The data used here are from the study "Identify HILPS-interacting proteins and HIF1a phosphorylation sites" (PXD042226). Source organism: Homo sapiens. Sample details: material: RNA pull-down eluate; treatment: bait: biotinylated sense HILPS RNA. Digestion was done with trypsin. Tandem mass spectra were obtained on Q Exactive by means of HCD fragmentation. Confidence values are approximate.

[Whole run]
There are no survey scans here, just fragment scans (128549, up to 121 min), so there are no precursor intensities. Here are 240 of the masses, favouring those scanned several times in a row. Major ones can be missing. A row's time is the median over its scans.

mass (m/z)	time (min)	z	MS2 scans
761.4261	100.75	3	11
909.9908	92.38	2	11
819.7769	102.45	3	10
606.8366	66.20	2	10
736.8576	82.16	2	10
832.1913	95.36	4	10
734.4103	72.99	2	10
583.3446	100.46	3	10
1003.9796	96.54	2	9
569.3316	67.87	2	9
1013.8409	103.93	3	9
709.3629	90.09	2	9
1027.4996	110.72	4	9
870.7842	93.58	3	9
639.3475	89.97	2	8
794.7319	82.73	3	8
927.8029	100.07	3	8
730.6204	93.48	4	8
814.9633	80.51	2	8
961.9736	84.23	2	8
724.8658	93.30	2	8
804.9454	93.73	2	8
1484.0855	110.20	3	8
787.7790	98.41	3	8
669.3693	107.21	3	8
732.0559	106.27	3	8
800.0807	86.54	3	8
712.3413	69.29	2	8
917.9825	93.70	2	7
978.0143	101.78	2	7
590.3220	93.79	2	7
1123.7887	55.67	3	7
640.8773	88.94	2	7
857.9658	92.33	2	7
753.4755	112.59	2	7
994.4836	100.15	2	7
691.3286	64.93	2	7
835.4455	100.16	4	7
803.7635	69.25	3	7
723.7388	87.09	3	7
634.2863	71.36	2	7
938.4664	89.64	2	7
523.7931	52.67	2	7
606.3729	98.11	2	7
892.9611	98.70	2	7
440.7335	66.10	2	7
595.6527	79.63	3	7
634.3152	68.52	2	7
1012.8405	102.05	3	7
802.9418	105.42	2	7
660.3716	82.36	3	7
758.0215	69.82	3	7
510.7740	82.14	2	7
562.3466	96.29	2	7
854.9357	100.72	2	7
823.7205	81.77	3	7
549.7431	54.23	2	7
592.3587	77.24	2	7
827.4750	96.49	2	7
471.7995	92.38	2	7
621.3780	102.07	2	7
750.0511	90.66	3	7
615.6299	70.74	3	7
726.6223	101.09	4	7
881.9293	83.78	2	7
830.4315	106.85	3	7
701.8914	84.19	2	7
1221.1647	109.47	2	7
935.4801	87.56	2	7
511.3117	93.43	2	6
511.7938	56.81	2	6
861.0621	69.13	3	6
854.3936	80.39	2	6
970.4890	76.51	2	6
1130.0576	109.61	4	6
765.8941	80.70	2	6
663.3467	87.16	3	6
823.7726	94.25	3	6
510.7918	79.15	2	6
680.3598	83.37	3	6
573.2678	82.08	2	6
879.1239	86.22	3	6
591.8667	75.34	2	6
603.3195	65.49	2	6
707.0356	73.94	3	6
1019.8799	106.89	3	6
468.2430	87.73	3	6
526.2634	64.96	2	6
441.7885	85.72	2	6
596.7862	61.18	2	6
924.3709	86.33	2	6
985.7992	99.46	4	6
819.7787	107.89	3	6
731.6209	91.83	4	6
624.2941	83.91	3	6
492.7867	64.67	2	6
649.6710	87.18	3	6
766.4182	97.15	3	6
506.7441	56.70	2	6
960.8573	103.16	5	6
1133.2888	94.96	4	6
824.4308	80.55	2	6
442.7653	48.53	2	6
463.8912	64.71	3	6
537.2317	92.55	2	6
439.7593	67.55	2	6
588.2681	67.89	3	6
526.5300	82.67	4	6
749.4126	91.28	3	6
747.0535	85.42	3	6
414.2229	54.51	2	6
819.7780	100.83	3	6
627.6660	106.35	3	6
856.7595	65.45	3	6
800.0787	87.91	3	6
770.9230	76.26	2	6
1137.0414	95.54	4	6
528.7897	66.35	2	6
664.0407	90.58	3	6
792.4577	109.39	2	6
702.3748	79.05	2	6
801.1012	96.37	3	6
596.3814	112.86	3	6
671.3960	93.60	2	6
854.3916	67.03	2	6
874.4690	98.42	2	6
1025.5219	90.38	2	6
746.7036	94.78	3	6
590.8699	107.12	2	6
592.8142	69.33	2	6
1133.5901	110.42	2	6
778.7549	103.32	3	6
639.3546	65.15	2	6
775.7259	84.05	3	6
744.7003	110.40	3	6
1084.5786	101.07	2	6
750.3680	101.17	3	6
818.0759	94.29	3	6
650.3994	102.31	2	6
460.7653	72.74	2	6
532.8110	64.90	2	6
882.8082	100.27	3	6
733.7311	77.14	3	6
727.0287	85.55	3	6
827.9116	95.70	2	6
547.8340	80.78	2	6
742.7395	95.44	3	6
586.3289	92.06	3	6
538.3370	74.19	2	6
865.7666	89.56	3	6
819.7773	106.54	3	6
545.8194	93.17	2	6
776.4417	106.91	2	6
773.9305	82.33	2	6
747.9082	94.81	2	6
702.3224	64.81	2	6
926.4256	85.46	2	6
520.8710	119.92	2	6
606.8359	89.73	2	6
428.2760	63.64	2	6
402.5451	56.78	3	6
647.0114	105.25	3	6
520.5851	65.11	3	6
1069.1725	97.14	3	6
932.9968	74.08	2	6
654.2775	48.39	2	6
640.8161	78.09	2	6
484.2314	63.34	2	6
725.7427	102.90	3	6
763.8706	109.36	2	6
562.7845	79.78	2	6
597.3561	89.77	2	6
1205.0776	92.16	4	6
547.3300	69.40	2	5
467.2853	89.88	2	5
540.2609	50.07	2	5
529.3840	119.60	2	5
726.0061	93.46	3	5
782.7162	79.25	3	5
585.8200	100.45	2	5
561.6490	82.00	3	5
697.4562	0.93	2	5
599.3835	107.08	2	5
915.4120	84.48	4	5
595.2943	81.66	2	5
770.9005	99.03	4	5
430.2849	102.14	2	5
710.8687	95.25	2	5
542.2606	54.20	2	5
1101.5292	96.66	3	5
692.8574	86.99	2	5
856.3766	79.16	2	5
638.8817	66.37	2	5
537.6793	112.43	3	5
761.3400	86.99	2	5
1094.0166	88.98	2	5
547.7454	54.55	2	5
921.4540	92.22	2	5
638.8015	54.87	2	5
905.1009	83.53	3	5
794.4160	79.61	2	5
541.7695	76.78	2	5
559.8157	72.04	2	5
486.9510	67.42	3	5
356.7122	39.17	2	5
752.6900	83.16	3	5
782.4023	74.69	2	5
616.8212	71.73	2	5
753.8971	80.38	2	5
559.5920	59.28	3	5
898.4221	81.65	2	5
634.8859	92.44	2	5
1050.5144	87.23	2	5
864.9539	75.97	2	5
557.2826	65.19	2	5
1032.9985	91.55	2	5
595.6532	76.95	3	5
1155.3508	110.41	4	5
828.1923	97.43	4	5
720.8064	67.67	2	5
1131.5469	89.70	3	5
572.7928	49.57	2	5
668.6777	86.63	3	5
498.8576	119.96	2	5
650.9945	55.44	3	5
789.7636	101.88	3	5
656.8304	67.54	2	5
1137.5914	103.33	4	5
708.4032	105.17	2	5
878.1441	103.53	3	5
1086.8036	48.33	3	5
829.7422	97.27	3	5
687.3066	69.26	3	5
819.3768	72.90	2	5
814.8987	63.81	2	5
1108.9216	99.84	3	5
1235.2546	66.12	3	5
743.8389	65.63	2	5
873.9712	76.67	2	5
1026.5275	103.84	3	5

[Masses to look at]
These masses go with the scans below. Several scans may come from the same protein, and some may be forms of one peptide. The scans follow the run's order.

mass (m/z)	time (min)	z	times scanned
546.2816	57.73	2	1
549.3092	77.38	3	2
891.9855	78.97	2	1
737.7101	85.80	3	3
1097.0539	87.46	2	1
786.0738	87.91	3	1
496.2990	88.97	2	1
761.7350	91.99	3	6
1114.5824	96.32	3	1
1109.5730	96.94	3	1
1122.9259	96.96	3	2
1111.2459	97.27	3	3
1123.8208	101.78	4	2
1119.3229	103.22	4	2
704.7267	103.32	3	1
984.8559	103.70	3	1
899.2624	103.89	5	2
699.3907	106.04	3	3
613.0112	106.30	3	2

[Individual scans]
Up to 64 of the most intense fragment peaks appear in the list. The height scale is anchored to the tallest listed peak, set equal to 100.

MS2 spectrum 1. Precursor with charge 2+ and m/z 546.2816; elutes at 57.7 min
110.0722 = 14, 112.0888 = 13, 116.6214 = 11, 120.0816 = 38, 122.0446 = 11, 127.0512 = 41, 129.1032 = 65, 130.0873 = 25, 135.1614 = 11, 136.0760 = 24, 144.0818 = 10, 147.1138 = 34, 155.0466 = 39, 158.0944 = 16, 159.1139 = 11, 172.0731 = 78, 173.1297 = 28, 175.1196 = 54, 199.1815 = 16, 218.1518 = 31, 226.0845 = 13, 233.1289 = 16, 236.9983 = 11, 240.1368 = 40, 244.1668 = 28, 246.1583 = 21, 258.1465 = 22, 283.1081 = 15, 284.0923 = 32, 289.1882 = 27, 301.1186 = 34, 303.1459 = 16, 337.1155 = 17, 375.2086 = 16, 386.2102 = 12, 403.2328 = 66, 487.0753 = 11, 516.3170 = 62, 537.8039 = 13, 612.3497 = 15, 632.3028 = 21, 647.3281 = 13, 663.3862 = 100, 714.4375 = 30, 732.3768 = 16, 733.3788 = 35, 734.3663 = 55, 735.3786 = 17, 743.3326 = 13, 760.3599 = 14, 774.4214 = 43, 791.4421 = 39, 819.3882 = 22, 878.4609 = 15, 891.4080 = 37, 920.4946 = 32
Marked peaks:
- 147.1138: y1 +K
- 218.1518: y2 +A
- 289.1882: y3 +A
- 403.2328: y4 +N
- 516.3170: y5 +I
- 663.3862: y6 +F
- 791.4421: y7 +Q
- 920.4946: y8 +E
- 172.0731: b2 +GN
- 301.1186: b3 +E
- 129.1032: y1-H2O
- 130.0873: y1-NH3
- 386.2102: y4-NH3
- 774.4214: y7-NH3
- 155.0466: b2-NH3
- 283.1081: b3-H2O
- 284.0923: b3-NH3
- 120.0816: imm F
Candidate: GNEQFINAAK [0.99]

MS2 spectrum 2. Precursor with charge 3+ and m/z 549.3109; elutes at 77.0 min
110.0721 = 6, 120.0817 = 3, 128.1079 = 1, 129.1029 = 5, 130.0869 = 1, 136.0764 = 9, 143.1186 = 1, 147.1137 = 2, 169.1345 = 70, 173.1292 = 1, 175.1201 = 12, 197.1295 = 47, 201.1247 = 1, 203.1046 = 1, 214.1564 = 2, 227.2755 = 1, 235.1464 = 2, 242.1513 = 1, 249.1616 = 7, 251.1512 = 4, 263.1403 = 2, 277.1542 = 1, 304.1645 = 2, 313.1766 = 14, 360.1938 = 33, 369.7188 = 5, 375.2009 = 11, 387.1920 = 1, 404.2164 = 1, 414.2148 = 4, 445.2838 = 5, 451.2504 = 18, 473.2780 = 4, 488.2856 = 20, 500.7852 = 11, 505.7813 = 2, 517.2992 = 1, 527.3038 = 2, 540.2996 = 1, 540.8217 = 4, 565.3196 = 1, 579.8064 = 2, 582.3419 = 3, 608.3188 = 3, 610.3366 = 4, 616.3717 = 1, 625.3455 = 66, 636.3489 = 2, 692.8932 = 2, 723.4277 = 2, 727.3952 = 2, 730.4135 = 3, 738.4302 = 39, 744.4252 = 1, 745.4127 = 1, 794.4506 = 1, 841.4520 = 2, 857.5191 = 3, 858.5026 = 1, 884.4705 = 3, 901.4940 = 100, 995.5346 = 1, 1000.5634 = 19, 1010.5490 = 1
Marked peaks: no ion series assigned
Candidate: unassigned

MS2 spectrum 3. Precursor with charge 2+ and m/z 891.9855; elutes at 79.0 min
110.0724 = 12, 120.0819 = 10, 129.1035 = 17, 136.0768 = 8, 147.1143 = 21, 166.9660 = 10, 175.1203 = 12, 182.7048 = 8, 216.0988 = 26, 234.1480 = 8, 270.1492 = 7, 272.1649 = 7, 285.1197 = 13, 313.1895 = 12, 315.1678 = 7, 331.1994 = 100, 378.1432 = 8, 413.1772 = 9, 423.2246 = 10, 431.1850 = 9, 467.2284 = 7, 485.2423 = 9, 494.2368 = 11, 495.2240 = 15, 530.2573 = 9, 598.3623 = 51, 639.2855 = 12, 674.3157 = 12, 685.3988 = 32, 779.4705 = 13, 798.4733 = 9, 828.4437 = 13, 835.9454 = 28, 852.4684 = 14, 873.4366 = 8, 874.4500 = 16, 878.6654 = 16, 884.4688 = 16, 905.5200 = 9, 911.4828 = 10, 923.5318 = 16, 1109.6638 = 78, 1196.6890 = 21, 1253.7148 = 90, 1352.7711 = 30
Marked peaks:
- 147.1143: y1 +K
- 234.1480: y2 +S
- 331.1994: y3 +P
- 598.3623: y6 +PAV
- 685.3988: y7 +S
- 798.4733: y8 +L
- 1109.6638: y11 +PTL
- 1196.6890: y12 +S
- 1253.7148: y13 +G
- 1352.7711: y14 +V
- 216.0988: b3 +GGT
- 431.1850: b5 +SQ
- 530.2573: b6 +V
- 674.3157: b8 +GS
- 129.1035: y1-H2O
- 313.1895: y3-H2O
- 285.1197: b4-H2O
- 413.1772: b5-H2O
- 315.1678: int. SQV
Candidate: GGTSQVGSPTLLSPAVPSK [0.99]

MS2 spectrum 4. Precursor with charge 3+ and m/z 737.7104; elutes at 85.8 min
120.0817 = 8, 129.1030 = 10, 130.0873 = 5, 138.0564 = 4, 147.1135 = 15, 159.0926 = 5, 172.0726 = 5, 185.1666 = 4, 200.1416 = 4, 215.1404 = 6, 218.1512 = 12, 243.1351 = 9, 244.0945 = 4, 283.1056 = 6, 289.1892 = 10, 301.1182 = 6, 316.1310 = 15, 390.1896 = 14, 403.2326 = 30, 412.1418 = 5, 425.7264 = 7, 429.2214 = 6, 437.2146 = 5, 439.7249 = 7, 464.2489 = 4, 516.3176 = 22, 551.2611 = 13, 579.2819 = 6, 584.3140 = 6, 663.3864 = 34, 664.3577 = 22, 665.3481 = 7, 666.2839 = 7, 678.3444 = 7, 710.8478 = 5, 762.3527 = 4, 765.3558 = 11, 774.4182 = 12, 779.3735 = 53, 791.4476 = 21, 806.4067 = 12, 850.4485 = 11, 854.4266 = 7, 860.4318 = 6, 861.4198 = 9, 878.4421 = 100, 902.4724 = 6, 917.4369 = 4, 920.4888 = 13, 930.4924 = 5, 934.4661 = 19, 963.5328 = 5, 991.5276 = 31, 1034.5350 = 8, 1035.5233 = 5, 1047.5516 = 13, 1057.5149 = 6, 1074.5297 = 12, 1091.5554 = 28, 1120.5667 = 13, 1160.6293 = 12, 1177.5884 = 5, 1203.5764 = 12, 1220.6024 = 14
Compared with scan 1, this peptide measures about 1119.56 Da heavier. Shared peaks include that scan's y1, y2, y3, y4, y5, y6, y7 and y8.
Marked peaks:
- 147.1135: y1 +K
- 218.1512: y2 +A
- 289.1892: y3 +A
- 403.2326: y4 +N
- 516.3176: y5 +I
- 663.3864: y6 +F
- 791.4476: y7 +Q
- 920.4888: y8 +E
- 1034.5350: y9 +N
- 1091.5554: y10 +G
- 1220.6024: y11 +E
- 437.2146: b4
- 551.2611: b5 +N
- 779.3735: b7 +ID
- 390.1896: b7^2
- 878.4421: b8 +V
- 439.7249: b8^2
- 991.5276: b9 +L
- 1120.5667: b10 +E
- 1177.5884: b11 +G
- 710.8478: b13^2 +NE
- 129.1030: y1-H2O
- 130.0873: y1-NH3
- 200.1416: y2-H2O
- 774.4182: y7-NH3
- 902.4724: y8-H2O
- 1074.5297: y10-NH3
- 1203.5764: y11-NH3
- 762.3527: b7-NH3
- 860.4318: b8-H2O
- 861.4198: b8-NH3
- 850.4485: a8
- 963.5328: a9
- 172.0726: int. GN
- 215.1404: int. LE-CO
- 243.1351: int. LE
- 244.0945: int. NE
- 283.1056: int. EGN-H2O
- 301.1182: int. EGN
- 120.0817: imm F
Candidate: LGEHNIDVLEGNEQFINAAK [0.99]

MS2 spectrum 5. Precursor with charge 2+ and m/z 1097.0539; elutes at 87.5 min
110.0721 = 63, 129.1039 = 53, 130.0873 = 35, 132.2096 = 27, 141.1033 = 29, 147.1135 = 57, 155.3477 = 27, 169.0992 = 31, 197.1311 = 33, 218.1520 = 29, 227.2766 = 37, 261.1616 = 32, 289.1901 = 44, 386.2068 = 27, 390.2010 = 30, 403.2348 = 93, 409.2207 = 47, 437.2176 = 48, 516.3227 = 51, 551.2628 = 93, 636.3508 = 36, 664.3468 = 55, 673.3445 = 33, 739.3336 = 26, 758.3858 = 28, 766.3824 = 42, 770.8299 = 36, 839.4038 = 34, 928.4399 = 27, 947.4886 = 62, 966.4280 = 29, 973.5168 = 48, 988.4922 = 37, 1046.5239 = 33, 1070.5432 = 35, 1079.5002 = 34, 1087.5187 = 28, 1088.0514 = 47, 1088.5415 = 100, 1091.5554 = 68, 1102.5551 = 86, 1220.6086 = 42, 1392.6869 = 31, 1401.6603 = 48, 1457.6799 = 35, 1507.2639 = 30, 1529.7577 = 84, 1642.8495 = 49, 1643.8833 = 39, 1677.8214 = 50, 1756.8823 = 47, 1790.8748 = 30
Against scan 4, the neutral mass is about 18.02 Da lighter. The peaks in common include that scan's b5, y1, y2, y3, y4, y5, y10 and y11. Shifted by that mass: scan 4's b9 to 973.5168, b10 to 1102.5551.
Marked peaks:
- 147.1135: y1 +K
- 218.1520: y2 +A
- 289.1901: y3 +A
- 403.2348: y4 +N
- 516.3227: y5 +I
- 1091.5554: y10
- 1220.6086: y11 +E
- 1529.7577: y14 +D[Dehydrated]VL
- 1642.8495: y15 +I
- 1756.8823: y16 +N
- 947.4886: y17^2 +H
- 437.2176: b4
- 551.2628: b5 +N
- 664.3468: b6 +I
- 973.5168: b9 +D[Dehydrated]VL
- 1102.5551: b10 +E
- 1677.8214: b15
- 839.4038: b15^2
- 1790.8748: b16 +I
- 988.4922: b18^2 +NA
- 129.1039: y1-H2O
- 130.0873: y1-NH3
- 386.2068: y4-NH3
- 409.2207: a4
- 636.3508: a6
- 1088.0514: precursor-H2O^2
- 1088.5415: precursor-NH3^2
- 261.1616: int. FI
- 110.0721: imm H
Candidate: LGEHNID[Dehydrated]VLEGNEQFINAAK [0.85]

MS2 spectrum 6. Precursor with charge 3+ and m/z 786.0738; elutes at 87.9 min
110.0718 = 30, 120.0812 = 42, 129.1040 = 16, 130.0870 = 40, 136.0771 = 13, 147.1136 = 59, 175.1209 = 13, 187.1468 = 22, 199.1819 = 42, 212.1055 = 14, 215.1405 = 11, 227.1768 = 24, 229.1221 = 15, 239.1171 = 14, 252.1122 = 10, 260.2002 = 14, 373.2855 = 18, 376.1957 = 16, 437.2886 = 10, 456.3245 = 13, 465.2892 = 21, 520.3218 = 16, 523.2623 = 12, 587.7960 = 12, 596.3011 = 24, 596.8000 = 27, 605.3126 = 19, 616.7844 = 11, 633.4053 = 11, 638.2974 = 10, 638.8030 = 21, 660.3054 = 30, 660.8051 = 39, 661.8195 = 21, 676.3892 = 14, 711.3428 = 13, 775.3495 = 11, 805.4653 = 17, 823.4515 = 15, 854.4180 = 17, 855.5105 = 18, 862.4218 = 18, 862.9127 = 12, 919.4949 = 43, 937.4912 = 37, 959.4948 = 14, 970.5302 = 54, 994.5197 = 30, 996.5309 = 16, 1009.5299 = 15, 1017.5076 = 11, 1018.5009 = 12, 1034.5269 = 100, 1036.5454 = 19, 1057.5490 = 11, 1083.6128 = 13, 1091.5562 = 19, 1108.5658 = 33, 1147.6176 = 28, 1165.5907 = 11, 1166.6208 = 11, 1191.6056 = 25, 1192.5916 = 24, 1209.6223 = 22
Marked peaks:
- 147.1136: y1 +K
- 260.2002: y2 +I
- 373.2855: y3 +L
- 187.1468: y3^2
- 520.3218: y4 +M[Oxidation]
- 633.4053: y5 +I
- 805.4653: y6 +D[Carbamidomethyl]
- 919.4949: y7 +N
- 1034.5269: y8 +D
- 1147.6176: y9 +L
- 227.1768: b2 +II
- 465.2892: b4 +TH
- 676.3892: b6 +PN
- 823.4515: b7 +F
- 937.4912: b8 +N
- 994.5197: b9 +G
- 1108.5658: b10 +N
- 1209.6223: b11 +T
- 605.3126: b11^2
- 862.4218: b15^2
- 129.1040: y1-H2O
- 130.0870: y1-NH3
- 456.3245: y4-CH4SO
- 970.5302: y8-CH4SO
- 1017.5076: y8-NH3
- 1083.6128: y9-CH4SO
- 1091.5562: b10-NH3
- 1191.6056: b11-H2O
- 1192.5916: b11-NH3
- 596.3011: b11-H2O^2
- 596.8000: b11-NH3^2
- 199.1819: a2
- 437.2886: a4
- 212.1055: int. PN
- 215.1405: int. IT
- 229.1221: int. LD
- 239.1171: int. TH
- 110.0718: imm H
- 120.0812: imm F
Candidate: IITHPNFNGNTLDND[Carbamidomethyl]IM[Oxidation]LIK [0.75]

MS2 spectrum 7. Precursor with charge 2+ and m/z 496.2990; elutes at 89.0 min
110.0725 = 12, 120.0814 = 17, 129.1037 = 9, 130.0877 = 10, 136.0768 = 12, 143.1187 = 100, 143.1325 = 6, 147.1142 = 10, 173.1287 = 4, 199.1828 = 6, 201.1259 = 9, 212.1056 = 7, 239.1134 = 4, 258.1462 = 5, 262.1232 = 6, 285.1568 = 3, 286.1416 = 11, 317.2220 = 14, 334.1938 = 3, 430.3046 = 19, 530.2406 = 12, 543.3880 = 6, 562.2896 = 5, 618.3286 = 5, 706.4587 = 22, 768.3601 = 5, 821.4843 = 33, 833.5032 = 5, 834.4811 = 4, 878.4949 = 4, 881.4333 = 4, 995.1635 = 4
Marked peaks:
- 147.1142: y1 +K
- 317.2220: y3 +GL
- 430.3046: y4 +L
- 543.3880: y5 +I
- 706.4587: y6 +Y
- 821.4843: y7 +D
- 286.1416: b2 +[Carbamidomethyl]-LD
- 562.2896: b4 +YI
- 129.1037: y1-H2O
- 130.0877: y1-NH3
- 143.1187: a1
- 258.1462: a2
- 136.0768: imm Y
Candidate: [Carbamidomethyl]-LDYILGLK [0.70]

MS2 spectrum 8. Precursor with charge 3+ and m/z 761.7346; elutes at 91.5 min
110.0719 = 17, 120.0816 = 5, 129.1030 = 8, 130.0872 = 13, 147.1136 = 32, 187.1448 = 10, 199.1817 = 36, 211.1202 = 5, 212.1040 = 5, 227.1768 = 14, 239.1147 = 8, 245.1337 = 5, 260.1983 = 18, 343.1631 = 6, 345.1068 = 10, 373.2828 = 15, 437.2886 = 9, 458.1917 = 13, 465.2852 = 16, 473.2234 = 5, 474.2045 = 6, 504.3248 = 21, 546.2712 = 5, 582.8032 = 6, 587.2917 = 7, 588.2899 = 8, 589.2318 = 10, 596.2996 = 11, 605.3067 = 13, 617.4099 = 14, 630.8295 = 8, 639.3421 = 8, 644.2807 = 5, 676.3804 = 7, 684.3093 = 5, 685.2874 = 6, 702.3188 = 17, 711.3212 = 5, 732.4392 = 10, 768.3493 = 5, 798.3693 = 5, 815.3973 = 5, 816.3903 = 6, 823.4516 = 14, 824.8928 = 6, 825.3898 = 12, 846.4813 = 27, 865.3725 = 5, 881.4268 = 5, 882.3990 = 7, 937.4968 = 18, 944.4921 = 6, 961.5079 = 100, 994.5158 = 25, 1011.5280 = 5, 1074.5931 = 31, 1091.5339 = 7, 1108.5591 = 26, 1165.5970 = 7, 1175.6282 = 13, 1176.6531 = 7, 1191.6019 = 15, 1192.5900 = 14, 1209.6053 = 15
Marked peaks:
- 147.1136: y1 +K
- 260.1983: y2 +I
- 373.2828: y3 +L
- 187.1448: y3^2
- 504.3248: y4 +M
- 617.4099: y5 +I
- 732.4392: y6 +D
- 846.4813: y7 +N
- 961.5079: y8 +D
- 1074.5931: y9 +L
- 227.1768: b2 +II
- 465.2852: b4 +TH
- 676.3804: b6 +PN
- 823.4516: b7 +F
- 937.4968: b8 +N
- 994.5158: b9 +G
- 1108.5591: b10 +N
- 1209.6053: b11 +T
- 605.3067: b11^2
- 129.1030: y1-H2O
- 130.0872: y1-NH3
- 1091.5339: b10-NH3
- 546.2712: b10-NH3^2
- 1191.6019: b11-H2O
- 1192.5900: b11-NH3
- 596.2996: b11-H2O^2
- 824.8928: b15-H2O^2
- 825.3898: b15-NH3^2
- 199.1817: a2
- 437.2886: a4
- 211.1202: int. TH-CO
- 212.1040: int. PN
- 239.1147: int. TH
- 245.1337: int. IM
- 343.1631: int. LDN
- 345.1068: int. DND
- 458.1917: int. LDND
- 474.2045: int. NDIM
- 644.2807: int. PNFNGN
- 110.0719: imm H
- 120.0816: imm F
Candidate: IITHPNFNGNTLDNDIMLIK [0.99]

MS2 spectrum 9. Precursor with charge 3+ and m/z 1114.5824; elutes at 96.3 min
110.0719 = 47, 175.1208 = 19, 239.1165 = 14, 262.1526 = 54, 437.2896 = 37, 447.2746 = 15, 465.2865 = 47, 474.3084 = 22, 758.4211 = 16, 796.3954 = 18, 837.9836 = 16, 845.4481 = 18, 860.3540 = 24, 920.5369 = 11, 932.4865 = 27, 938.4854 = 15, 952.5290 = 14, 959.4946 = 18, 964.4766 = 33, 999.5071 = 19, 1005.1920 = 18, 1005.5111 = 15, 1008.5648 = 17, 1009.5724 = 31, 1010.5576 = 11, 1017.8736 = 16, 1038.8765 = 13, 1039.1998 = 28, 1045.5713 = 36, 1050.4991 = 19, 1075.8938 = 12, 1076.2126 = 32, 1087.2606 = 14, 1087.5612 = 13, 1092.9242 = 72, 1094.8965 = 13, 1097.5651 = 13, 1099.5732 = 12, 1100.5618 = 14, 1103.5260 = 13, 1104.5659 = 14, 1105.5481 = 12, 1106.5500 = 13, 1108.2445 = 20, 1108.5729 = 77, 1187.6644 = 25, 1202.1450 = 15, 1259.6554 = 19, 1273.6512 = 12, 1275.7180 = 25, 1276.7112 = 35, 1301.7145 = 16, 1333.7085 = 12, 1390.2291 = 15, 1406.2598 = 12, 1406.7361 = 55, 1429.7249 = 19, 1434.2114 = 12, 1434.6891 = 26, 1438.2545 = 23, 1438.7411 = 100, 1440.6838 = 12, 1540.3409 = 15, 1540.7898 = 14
Marked peaks:
- 175.1208: y1 +R
- 262.1526: y2 +S
- 758.4211: y7
- 845.4481: y8 +S
- 932.4865: y9 +S
- 1045.5713: y10 +L
- 1005.5111: y27^3
- 1039.1998: y28^3 +T
- 465.2865: b4
- 1108.5729: b10
- 1540.7898: b28^2
- 447.2746: b4-H2O
- 437.2896: a4
- 110.0719: imm H
Candidate: IITHPNFNGNTLDNDIM[Dioxidation]LIKLSSPATLNSR [0.35]

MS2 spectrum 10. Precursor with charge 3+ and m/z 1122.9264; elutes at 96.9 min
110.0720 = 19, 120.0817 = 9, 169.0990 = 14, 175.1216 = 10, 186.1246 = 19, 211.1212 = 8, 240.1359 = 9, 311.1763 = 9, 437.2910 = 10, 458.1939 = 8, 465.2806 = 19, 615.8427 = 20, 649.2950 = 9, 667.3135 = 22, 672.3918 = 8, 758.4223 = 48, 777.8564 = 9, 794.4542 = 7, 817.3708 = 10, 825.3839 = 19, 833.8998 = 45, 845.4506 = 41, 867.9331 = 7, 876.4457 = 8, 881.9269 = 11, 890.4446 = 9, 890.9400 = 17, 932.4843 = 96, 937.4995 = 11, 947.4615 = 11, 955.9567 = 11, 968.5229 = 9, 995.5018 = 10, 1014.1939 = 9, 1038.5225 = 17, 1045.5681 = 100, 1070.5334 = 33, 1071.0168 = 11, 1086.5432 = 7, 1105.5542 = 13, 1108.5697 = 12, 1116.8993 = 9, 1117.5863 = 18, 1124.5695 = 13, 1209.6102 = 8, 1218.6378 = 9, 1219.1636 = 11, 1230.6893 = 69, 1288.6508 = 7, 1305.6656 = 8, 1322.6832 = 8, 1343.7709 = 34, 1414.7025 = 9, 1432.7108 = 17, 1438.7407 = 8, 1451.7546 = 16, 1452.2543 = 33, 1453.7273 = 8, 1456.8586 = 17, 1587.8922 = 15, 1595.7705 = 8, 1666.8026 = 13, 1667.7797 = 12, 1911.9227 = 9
Relative to scan 8, the neutral mass is about 1083.58 Da heavier. The peaks in common include scan 8's b4, b8, b10 and b11. Moved by the same mass: scan 8's y1 to 1230.6893 (y11 here), y2 to 1343.7709 (y12 here), y3 to 1456.8586 (y13 here), y4 to 1587.8922 (y14 here).
Marked peaks:
- 175.1216: y1 +R
- 758.4223: y7
- 845.4506: y8 +S
- 932.4843: y9 +S
- 1045.5681: y10 +L
- 1230.6893: y11 +K[Carbamidomethyl]
- 615.8427: y11^2
- 1343.7709: y12 +I
- 672.3918: y12^2
- 1456.8586: y13 +L
- 1587.8922: y14 +M
- 794.4542: y14^2
- 1451.7546: y26^2
- 465.2806: b4
- 937.4995: b8
- 1108.5697: b10 +GN
- 1209.6102: b11 +T
- 1322.6832: b12 +L
- 1666.8026: b15 +DND
- 833.8998: b15^2
- 890.4446: b16^2 +I
- 955.9567: b17^2 +M
- 1305.6656: b12-NH3
- 825.3839: b15-NH3^2
- 881.9269: b16-NH3^2
- 947.4615: b17-NH3^2
- 437.2910: a4
- 169.0990: int. PA
- 458.1939: int. LDND
- 110.0720: imm H
- 120.0817: imm F
- 890.9400: b16^2 M+1
- 1452.2543: y26^2 M+1
Candidate: IITHPNFNGNTLDNDIMLIK[Carbamidomethyl]LSSPATLNSR [0.90]

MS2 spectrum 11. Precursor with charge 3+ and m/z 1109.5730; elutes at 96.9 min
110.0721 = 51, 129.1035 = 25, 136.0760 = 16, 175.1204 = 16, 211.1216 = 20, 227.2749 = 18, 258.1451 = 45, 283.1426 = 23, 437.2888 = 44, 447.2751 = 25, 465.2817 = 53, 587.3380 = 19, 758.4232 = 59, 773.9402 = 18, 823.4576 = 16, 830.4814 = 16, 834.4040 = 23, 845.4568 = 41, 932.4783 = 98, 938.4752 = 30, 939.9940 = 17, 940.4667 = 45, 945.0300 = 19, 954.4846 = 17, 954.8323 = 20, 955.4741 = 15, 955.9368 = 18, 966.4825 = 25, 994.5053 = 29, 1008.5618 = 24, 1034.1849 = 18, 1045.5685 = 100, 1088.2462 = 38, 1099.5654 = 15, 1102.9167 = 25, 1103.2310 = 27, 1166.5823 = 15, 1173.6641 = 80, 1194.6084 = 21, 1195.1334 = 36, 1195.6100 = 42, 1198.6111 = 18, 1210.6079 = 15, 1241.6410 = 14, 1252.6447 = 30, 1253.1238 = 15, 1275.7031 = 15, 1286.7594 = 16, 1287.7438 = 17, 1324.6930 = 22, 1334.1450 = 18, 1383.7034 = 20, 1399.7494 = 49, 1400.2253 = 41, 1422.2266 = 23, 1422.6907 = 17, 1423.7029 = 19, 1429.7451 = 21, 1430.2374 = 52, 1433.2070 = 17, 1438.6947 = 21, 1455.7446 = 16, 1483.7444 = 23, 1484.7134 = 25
Relative to scan 10, this peptide measures about 40.06 Da lighter. Shared peaks include scan 10's b4, y1, y7, y8, y9 and y10.
Marked peaks:
- 175.1204: y1 +R
- 758.4232: y7
- 845.4568: y8 +S
- 932.4783: y9 +S
- 1045.5685: y10 +L
- 1173.6641: y11 +K
- 587.3380: y11^2
- 1286.7594: y12 +I
- 773.9402: y14^2 +M[Oxidation]L
- 830.4814: y15^2 +I
- 945.0300: y17^2 +ND
- 1195.1334: y22^2
- 1252.6447: y23^2 +N[Deamidated]
- 1034.1849: y28^3
- 465.2817: b4
- 823.4576: b7 +PNF
- 938.4752: b8 +N[Deamidated]
- 1210.6079: b11 +GNT
- 1438.6947: b13 +LD
- 834.4040: b15^2 +ND
- 1241.6410: b22^2
- 447.2751: b4-H2O
- 955.9368: b17-NH3^2
- 1324.6930: b24-H2O^2
- 437.2888: a4
- 1088.2462: precursor-CH4SO^3
- 110.0721: imm H
Candidate: IITHPNFN[Deamidated]GNTLDNDIM[Oxidation]LIKLSSPATLNSR [0.90]

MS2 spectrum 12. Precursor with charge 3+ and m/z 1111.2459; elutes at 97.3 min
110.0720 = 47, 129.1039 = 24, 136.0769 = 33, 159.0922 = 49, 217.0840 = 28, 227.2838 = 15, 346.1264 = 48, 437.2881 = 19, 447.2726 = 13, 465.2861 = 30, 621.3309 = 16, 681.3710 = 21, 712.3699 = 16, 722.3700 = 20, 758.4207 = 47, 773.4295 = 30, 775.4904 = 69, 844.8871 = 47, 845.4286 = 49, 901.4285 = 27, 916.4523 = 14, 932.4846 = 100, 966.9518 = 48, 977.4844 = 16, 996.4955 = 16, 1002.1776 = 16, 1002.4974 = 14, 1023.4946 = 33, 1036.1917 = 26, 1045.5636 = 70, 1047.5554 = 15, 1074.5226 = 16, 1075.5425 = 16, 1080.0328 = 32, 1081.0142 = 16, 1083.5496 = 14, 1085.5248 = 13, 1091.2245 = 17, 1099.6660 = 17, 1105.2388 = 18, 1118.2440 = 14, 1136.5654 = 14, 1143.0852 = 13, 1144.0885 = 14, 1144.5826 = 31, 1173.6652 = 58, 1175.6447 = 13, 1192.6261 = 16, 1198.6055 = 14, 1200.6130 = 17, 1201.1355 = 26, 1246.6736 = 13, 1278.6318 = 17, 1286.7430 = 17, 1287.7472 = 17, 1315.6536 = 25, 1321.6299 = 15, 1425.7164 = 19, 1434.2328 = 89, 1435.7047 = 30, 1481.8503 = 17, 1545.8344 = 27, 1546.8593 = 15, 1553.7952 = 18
Marked peaks:
- 758.4207: y7
- 932.4846: y9 +SS
- 1045.5636: y10 +L
- 1173.6652: y11 +K
- 1286.7430: y12 +I
- 1434.2328: y26^2
- 1002.1776: y27^3 +H
- 465.2861: b4
- 844.8871: b15^2
- 901.4285: b16^2 +I
- 966.9518: b17^2 +M
- 1023.4946: b18^2 +L
- 1080.0328: b19^2 +I
- 1144.0885: b20^2 +K
- 1200.6130: b21^2 +L
- 1425.7164: y26-NH3^2
- 447.2726: b4-H2O
- 977.4844: b9-NH3
- 1278.6318: b23-H2O^2
- 437.2881: a4
- 1105.2388: precursor-H2O^3
- 110.0720: imm H
- 1144.5826: b20^2 M+1
- 1287.7472: y12 M+1
Candidate: IITHPNFNGNTLDNDIMLIKLSSPATLNSR, carrying a sodium ion in place of a proton (+21.982 Da) at an undetermined site [0.40]

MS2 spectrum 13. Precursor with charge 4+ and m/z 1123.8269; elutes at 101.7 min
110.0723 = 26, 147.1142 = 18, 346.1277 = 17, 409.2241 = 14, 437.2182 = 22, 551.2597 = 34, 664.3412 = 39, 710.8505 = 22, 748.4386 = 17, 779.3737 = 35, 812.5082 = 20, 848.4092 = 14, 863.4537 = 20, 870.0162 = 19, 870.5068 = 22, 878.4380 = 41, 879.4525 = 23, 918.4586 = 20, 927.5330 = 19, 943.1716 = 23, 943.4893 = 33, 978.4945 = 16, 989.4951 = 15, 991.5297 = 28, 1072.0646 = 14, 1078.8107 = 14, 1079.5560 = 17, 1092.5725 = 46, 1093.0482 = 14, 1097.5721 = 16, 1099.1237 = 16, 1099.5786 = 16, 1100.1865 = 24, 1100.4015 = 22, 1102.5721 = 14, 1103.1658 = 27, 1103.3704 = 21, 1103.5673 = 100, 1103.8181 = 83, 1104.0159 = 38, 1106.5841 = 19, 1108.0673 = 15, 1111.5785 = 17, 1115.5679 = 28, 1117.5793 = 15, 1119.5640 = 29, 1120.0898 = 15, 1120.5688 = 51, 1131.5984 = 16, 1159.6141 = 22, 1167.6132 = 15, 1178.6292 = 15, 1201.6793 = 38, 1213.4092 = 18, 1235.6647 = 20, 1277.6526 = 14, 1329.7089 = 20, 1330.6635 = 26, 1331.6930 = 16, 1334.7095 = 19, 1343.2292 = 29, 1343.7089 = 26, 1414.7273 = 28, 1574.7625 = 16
Compared with scan 4, this peptide measures about 2281.17 Da heavier. The peaks in common include scan 4's b4, b5, b7, b8, b9, b10, b13^2 and y1.
Marked peaks:
- 147.1142: y1 +K
- 748.4386: y6
- 863.4537: y7 +N[Deamidated]
- 978.4945: y8 +D
- 918.4586: y16^2
- 437.2182: b4
- 551.2597: b5 +N
- 664.3412: b6 +I
- 779.3737: b7 +D
- 878.4380: b8 +V
- 991.5297: b9 +L
- 1120.5688: b10 +E
- 710.8505: b13^2 +GNE
- 848.4092: b15^2 +QF
- 1102.5721: b10-H2O
- 1103.5673: b10-NH3
- 409.2241: a4
- 1092.5725: a10
- 1119.5640: precursor-NH3^4
- 110.0723: imm H
Candidate: LGEHNIDVLEGNEQFINAAKIITHPNFNGNTLDN[Deamidated]DIM[Oxidation]LIK [0.85]

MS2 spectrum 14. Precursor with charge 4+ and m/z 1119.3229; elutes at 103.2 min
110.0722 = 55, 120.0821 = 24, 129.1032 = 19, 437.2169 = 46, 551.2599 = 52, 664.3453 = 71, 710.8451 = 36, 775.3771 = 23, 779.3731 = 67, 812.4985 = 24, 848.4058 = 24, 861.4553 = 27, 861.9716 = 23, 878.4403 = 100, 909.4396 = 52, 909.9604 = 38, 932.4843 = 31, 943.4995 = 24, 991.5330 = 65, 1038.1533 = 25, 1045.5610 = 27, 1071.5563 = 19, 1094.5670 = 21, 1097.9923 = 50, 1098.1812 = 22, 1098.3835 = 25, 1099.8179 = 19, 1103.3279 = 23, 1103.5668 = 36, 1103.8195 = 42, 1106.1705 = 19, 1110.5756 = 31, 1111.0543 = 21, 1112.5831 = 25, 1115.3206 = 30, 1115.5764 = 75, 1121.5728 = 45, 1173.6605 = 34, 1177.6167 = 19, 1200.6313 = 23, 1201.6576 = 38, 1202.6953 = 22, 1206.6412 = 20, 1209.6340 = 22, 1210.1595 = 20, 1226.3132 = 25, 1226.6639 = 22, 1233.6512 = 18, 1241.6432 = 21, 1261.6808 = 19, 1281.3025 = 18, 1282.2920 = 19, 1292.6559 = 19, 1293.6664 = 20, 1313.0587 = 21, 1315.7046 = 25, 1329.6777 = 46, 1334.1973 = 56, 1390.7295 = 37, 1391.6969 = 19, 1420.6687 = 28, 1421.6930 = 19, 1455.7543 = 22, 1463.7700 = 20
Marked peaks:
- 909.4396: y16^2
- 1463.7700: y26^2
- 437.2169: b4
- 551.2599: b5 +N
- 664.3453: b6 +I
- 779.3731: b7 +D
- 878.4403: b8 +V
- 991.5330: b9 +L
- 1420.6687: b13
- 710.8451: b13^2
- 848.4058: b15^2 +QF
- 1281.3025: b35^3
- 129.1032: y1-H2O
- 1103.3279: precursor-CH4SO^4
- 110.0722: imm H
- 120.0821: imm F
Candidate: LGEHNIDVLEGNEQFINAAKIITHPNFNGNTLDN[Ammonia-loss]DIM[Oxidation]LIK [0.10]; else LGEHNIDVLEGNEQFINAAKIITHPNFN[Ammonia-loss]GNTLDNDIM[Oxidation]LIK [0.10]; else LGEHNIDVLEGNEQFINAAKIITHPN[Ammonia-loss]FNGNTLDNDIM[Oxidation]LIK [0.10]; else LGEHNIDVLEGNEQFINAAKIITHPNFNGN[Ammonia-loss]TLDNDIM[Oxidation]LIK [0.10]
Same sequence; the site is what is uncertain.

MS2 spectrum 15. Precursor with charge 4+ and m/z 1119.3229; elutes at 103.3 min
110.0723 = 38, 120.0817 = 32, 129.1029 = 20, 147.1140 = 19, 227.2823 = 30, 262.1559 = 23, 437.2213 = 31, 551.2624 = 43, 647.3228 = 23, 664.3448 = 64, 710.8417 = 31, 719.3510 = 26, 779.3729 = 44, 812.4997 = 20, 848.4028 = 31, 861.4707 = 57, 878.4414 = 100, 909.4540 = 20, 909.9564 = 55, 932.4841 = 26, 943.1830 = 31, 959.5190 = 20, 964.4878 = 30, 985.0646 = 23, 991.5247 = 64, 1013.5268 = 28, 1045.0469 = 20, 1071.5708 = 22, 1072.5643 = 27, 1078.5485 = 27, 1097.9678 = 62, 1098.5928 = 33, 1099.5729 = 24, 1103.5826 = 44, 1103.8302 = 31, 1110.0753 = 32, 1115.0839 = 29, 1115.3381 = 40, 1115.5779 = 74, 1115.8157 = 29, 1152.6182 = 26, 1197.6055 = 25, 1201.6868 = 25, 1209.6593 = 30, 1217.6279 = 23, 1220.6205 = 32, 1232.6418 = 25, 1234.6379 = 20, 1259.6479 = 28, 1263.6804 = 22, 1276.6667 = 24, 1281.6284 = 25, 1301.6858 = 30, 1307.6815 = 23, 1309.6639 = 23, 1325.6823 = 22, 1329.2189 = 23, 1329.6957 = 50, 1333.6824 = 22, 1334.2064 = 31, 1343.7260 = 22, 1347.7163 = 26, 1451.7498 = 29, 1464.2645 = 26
Marked peaks:
- 147.1140: y1 +K
- 909.4540: y16^2
- 1276.6667: y23^2
- 1333.6824: y24^2 +N
- 1232.6418: y33^3
- 437.2213: b4
- 551.2624: b5 +N
- 664.3448: b6 +I
- 779.3729: b7 +D
- 878.4414: b8 +V
- 991.5247: b9 +L
- 710.8417: b13^2
- 848.4028: b15^2 +QF
- 129.1029: y1-H2O
- 1072.5643: y9-H2O
- 1301.6858: y24-CH4SO^2
- 647.3228: b6-NH3
- 110.0723: imm H
- 120.0817: imm F
Candidate: LGEHNIDVLEGNEQFINAAKIITHPN[Ammonia-loss]FNGNTLDNDIM[Oxidation]LIK [0.10]; else LGEHNIDVLEGNEQFINAAKIITHPNFN[Ammonia-loss]GNTLDNDIM[Oxidation]LIK [0.10]; else LGEHNIDVLEGNEQFINAAKIITHPNFNGN[Ammonia-loss]TLDNDIM[Oxidation]LIK [0.10]; else LGEHNIDVLEGNEQFINAAKIITHPNFNGNTLDN[Ammonia-loss]DIM[Oxidation]LIK [0.10]
Same sequence; the site is what is uncertain.

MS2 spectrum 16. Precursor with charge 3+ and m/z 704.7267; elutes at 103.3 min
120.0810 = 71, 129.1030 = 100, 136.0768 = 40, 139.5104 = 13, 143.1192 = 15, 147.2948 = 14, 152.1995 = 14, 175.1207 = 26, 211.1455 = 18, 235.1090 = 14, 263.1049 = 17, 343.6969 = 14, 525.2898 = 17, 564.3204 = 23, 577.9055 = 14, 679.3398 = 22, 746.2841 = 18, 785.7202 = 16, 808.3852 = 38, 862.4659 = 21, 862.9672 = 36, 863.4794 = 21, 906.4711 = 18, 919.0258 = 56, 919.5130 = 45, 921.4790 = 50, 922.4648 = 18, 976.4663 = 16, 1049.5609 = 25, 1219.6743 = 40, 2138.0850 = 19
Marked peaks:
- 175.1207: y1 +R
- 564.3204: y4 +FLE
- 679.3398: y5 +D
- 808.3852: y6 +E
- 921.4790: y7 +I
- 1049.5609: y8 +K
- 525.2898: y8^2
- 1219.6743: y10 +GL
- 862.4659: y14^2
- 919.0258: y15^2 +L
- 235.1090: int. DF-CO
- 263.1049: int. DF
- 120.0810: imm F
- 136.0768: imm Y
- 862.9672: y14^2 M+1
Candidate: M[Oxidation]KLDYILGLKIEDFLER [0.90]

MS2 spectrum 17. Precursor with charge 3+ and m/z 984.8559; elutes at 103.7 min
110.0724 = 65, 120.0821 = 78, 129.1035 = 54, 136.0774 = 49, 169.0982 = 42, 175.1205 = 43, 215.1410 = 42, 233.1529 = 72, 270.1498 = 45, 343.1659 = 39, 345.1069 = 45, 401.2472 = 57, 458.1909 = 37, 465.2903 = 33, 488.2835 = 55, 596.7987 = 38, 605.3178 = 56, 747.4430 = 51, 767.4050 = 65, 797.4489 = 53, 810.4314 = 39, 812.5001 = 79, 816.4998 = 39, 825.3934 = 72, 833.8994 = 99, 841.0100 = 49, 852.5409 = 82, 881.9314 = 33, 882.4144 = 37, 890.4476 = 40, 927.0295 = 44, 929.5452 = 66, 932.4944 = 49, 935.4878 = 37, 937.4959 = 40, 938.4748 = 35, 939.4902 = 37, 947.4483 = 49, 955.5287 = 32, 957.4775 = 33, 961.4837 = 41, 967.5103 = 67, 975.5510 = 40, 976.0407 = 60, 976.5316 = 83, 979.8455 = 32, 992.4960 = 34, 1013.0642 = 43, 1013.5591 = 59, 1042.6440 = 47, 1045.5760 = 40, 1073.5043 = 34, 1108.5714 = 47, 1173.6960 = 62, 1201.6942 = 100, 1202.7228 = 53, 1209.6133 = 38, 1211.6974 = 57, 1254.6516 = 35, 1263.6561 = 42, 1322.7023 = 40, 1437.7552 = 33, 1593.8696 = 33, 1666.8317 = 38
Relative to scan 10, this peptide measures about 414.21 Da lighter. Recurring here: scan 10's b4, b8, b10, b11, b12, b15, b15^2 and b16^2. Moved by the same mass: scan 10's y13 to 1042.6440 (y10 here), y14 to 1173.6960 (y11 here).
Marked peaks:
- 233.1529: y2 +TL
- 401.2472: y4 +PA
- 488.2835: y5 +S
- 816.4998: y8 +KLS
- 1042.6440: y10 +LI
- 1173.6960: y11 +M
- 465.2903: b4
- 937.4959: b8
- 1108.5714: b10 +GN
- 1209.6133: b11 +T
- 605.3178: b11^2
- 1322.7023: b12 +L
- 1437.7552: b13 +D
- 1666.8317: b15 +ND
- 833.8994: b15^2
- 890.4476: b16^2 +I
- 215.1410: y2-H2O
- 596.7987: b11-NH3^2
- 825.3934: b15-NH3^2
- 881.9314: b16-NH3^2
- 947.4483: b17-NH3^2
- 270.1498: int. PAT
- 343.1659: int. LDN
- 345.1069: int. DND
- 458.1909: int. LDND
- 110.0724: imm H
- 120.0821: imm F
Candidate: IITHPNFNGNTLDNDIMLIKLSSPATL [0.90]

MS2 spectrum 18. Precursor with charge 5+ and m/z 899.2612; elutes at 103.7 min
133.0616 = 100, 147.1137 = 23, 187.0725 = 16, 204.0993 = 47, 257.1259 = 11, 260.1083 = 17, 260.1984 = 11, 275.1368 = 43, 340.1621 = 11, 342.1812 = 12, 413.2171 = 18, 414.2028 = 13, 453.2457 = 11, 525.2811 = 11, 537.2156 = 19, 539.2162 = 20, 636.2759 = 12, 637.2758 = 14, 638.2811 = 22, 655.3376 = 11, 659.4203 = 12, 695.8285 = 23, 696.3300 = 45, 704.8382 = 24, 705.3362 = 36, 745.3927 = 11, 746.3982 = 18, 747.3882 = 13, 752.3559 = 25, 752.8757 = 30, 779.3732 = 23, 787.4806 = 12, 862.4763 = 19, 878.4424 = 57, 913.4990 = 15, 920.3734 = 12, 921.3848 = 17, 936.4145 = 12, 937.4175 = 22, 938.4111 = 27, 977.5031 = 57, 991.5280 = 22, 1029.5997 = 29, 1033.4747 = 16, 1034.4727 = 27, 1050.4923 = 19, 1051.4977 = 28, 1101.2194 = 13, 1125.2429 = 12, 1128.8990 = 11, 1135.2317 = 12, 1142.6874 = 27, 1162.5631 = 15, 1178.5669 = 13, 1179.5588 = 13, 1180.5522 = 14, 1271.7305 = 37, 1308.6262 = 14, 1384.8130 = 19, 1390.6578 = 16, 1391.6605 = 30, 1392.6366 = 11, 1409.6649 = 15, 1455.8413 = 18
Marked peaks:
- 147.1137: y1 +K
- 260.1984: y2 +I
- 862.4763: y7
- 977.5031: y8 +D
- 779.3732: b7
- 878.4424: b8 +V
- 991.5280: b9 +L
- 913.4990: y8-CH4SO
Candidate: LGEHNIDVLEGNEQFINAAKIITHPNFNGNTLDNDIM[Oxidation]LIK via the M+1 peak [0.30]; else LGEHNIDVLEGNEQFINAAKIITHPNFN[Deamidated]GNTLDNDIM[Oxidation]LIK [0.15]

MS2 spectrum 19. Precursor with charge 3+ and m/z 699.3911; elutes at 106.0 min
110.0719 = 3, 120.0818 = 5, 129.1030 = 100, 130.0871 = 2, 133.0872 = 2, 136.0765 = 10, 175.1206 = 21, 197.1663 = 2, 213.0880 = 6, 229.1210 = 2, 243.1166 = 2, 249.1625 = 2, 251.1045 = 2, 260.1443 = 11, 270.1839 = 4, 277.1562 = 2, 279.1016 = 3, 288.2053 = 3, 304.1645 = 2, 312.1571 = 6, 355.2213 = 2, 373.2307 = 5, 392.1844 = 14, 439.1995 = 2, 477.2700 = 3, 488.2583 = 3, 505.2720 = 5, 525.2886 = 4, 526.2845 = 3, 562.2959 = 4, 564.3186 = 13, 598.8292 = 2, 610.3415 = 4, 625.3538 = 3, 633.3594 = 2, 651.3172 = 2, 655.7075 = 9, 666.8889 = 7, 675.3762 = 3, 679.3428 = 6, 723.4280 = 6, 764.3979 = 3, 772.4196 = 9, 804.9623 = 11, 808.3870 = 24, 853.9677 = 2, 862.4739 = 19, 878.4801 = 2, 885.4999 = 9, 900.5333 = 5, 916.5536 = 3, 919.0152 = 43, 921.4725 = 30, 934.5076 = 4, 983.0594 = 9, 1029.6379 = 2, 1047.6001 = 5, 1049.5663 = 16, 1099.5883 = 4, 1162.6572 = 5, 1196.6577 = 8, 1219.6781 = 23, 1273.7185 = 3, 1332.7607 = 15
Relative to scan 16, this peptide measures about 16.01 Da lighter. The peaks in common include that scan's y5, y6, y7, y8, y8^2, y10, y14^2 and y15^2.
Marked peaks:
- 175.1206: y1 +R
- 304.1645: y2 +E
- 564.3186: y4 +FL
- 679.3428: y5 +D
- 808.3870: y6 +E
- 921.4725: y7 +I
- 1049.5663: y8 +K
- 525.2886: y8^2
- 1162.6572: y9 +L
- 1219.6781: y10 +G
- 610.3415: y10^2
- 1332.7607: y11 +L
- 666.8889: y11^2
- 723.4280: y12^2 +I
- 804.9623: y13^2 +Y
- 862.4739: y14^2 +D
- 919.0152: y15^2 +L
- 983.0594: y16^2 +K
- 655.7075: y16^3
- 260.1443: b2 +MK
- 373.2307: b3 +L
- 488.2583: b4 +D
- 651.3172: b5 +Y
- 764.3979: b6 +I
- 934.5076: b8 +LG
- 1047.6001: b9 +L
- 853.9677: y14-NH3^2
- 243.1166: b2-NH3
- 355.2213: b3-H2O
- 229.1210: int. LD
- 249.1625: int. YI-CO
- 251.1045: int. DY-CO
- 277.1562: int. YI
- 279.1016: int. DY
- 392.1844: int. LDY
- 505.2720: int. LDYI
- 120.0818: imm F
- 136.0765: imm Y
Candidate: MKLDYILGLKIEDFLER [0.99]
Another precursor seems to contribute: TTPDVIFVFGFR/2 at m/z 699.88, with y4 526.2845, y5 625.3538, y6 772.4196, y7 885.4999, y10 1196.6577

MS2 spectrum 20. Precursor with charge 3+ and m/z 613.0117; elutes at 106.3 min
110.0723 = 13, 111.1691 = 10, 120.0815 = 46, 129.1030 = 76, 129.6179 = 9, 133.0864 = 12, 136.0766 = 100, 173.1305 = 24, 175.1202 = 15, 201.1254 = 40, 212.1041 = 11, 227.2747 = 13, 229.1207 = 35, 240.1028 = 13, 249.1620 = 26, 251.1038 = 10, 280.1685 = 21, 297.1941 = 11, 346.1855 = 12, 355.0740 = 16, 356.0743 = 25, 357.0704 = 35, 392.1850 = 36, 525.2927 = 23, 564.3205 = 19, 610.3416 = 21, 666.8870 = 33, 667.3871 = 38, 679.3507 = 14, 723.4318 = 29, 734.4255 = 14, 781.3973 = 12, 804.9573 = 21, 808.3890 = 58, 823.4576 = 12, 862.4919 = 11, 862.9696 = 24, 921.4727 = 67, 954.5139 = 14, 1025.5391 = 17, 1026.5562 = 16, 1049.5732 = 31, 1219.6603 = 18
Against scan 19, the neutral mass is about 259.14 Da lighter. Shared peaks include scan 19's y7, y8, y8^2, y10, y10^2, y11^2, y12^2 and y13^2. Moved by the same mass: scan 19's b4 to 229.1207 (b2 here), b5 to 392.1850 (b3 here).
Marked peaks:
- 175.1202: y1 +R
- 564.3205: y4 +FLE
- 679.3507: y5 +D
- 808.3890: y6 +E
- 921.4727: y7 +I
- 1049.5732: y8 +K
- 525.2927: y8^2
- 1219.6603: y10 +GL
- 610.3416: y10^2
- 666.8870: y11^2 +L
- 723.4318: y12^2 +I
- 804.9573: y13^2 +Y
- 229.1207: b2 +LD
- 392.1850: b3 +Y
- 823.4576: b14-NH3^2
- 201.1254: a2
- 120.0815: imm F
- 136.0766: imm Y
- 667.3871: y11^2 M+1
Candidate: LDYILGLKIEDFLER [0.99]

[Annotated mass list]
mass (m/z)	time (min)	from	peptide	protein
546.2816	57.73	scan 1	GNEQFINAAK	Trypsin (P00761) of Sus scrofa (or a close relative), a contaminant
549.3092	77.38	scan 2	not assigned	-
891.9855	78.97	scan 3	GGTSQVGSPTLLSPAVPSK	SLX4
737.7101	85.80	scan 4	LGEHNIDVLEGNEQFINAAK	Trypsin (P00761) of Sus scrofa, a contaminant
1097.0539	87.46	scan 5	LGEHNID[Dehydrated]VLEGNEQFINAAK	Trypsin (P00761) of Sus scrofa, a contaminant
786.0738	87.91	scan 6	IITHPNFNGNTLDND[Carbamidomethyl]IM[Oxidation]LIK (uncertain)	Trypsin (P00761) of Sus scrofa, a contaminant, if the peptide is right
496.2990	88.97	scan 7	[Carbamidomethyl]-LDYILGLK (uncertain)	RPS9, if the peptide is right
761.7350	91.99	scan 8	IITHPNFNGNTLDNDIMLIK	Trypsin (P00761) of Sus scrofa, a contaminant
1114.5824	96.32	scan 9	IITHPNFNGNTLDNDIM[Dioxidation]LIKLSSPATLNSR (only a guess)	Trypsin (P00761) of Sus scrofa, a contaminant, if the peptide is right
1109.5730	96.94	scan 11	IITHPNFN[Deamidated]GNTLDNDIM[Oxidation]LIKLSSPATLNSR	Trypsin (P00761) of Sus scrofa, a contaminant
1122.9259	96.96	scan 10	IITHPNFNGNTLDNDIMLIK[Carbamidomethyl]LSSPATLNSR	Trypsin (P00761) of Sus scrofa, a contaminant
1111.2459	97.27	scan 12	IITHPNFNGNTLDNDIMLIKLSSPATLNSR plus a sodium ion in place of a proton (+21.982 Da), site not determined (only a guess)	Trypsin (P00761) of Sus scrofa, a contaminant, if the peptide is right
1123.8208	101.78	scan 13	LGEHNIDVLEGNEQFINAAKIITHPNFNGNTLDN[Deamidated]DIM[Oxidation]LIK	Trypsin (P00761) of Sus scrofa, a contaminant
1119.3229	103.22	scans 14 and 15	LGEHNIDVLEGNEQFINAAKIITHPN[Ammonia-loss]FNGNTLDNDIM[Oxidation]LIK (only a guess)	Trypsin (P00761) of Sus scrofa, a contaminant, if the peptide is right
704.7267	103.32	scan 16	M[Oxidation]KLDYILGLKIEDFLER	RPS9
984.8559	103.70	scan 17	IITHPNFNGNTLDNDIMLIKLSSPATL	Trypsin (P00761) of Sus scrofa, a contaminant
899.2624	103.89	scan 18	LGEHNIDVLEGNEQFINAAKIITHPNFNGNTLDNDIM[Oxidation]LIK via the M+1 peak (only a guess)	Trypsin (P00761) of Sus scrofa, a contaminant, if the peptide is right
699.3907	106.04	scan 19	MKLDYILGLKIEDFLER	RPS9
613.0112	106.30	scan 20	LDYILGLKIEDFLER	RPS9

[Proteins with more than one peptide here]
- Scans 1, 4, 5, 8, 10, 11, 13 and 17: 6 peptides of Trypsin (P00761, Sus scrofa), a common contaminant. These scans cover residues 58-107 of its 231 residues. 1 of the peptides could also come from a close relative. Scans 6, 9, 12, 14, 15 and 18 may belong here too.
- Scans 16, 19 and 20: 2 peptides of Small ribosomal subunit protein uS4 (RPS9, P46781). These scans cover residues 92-108 of its 194 residues. Scan 7 may belong here too.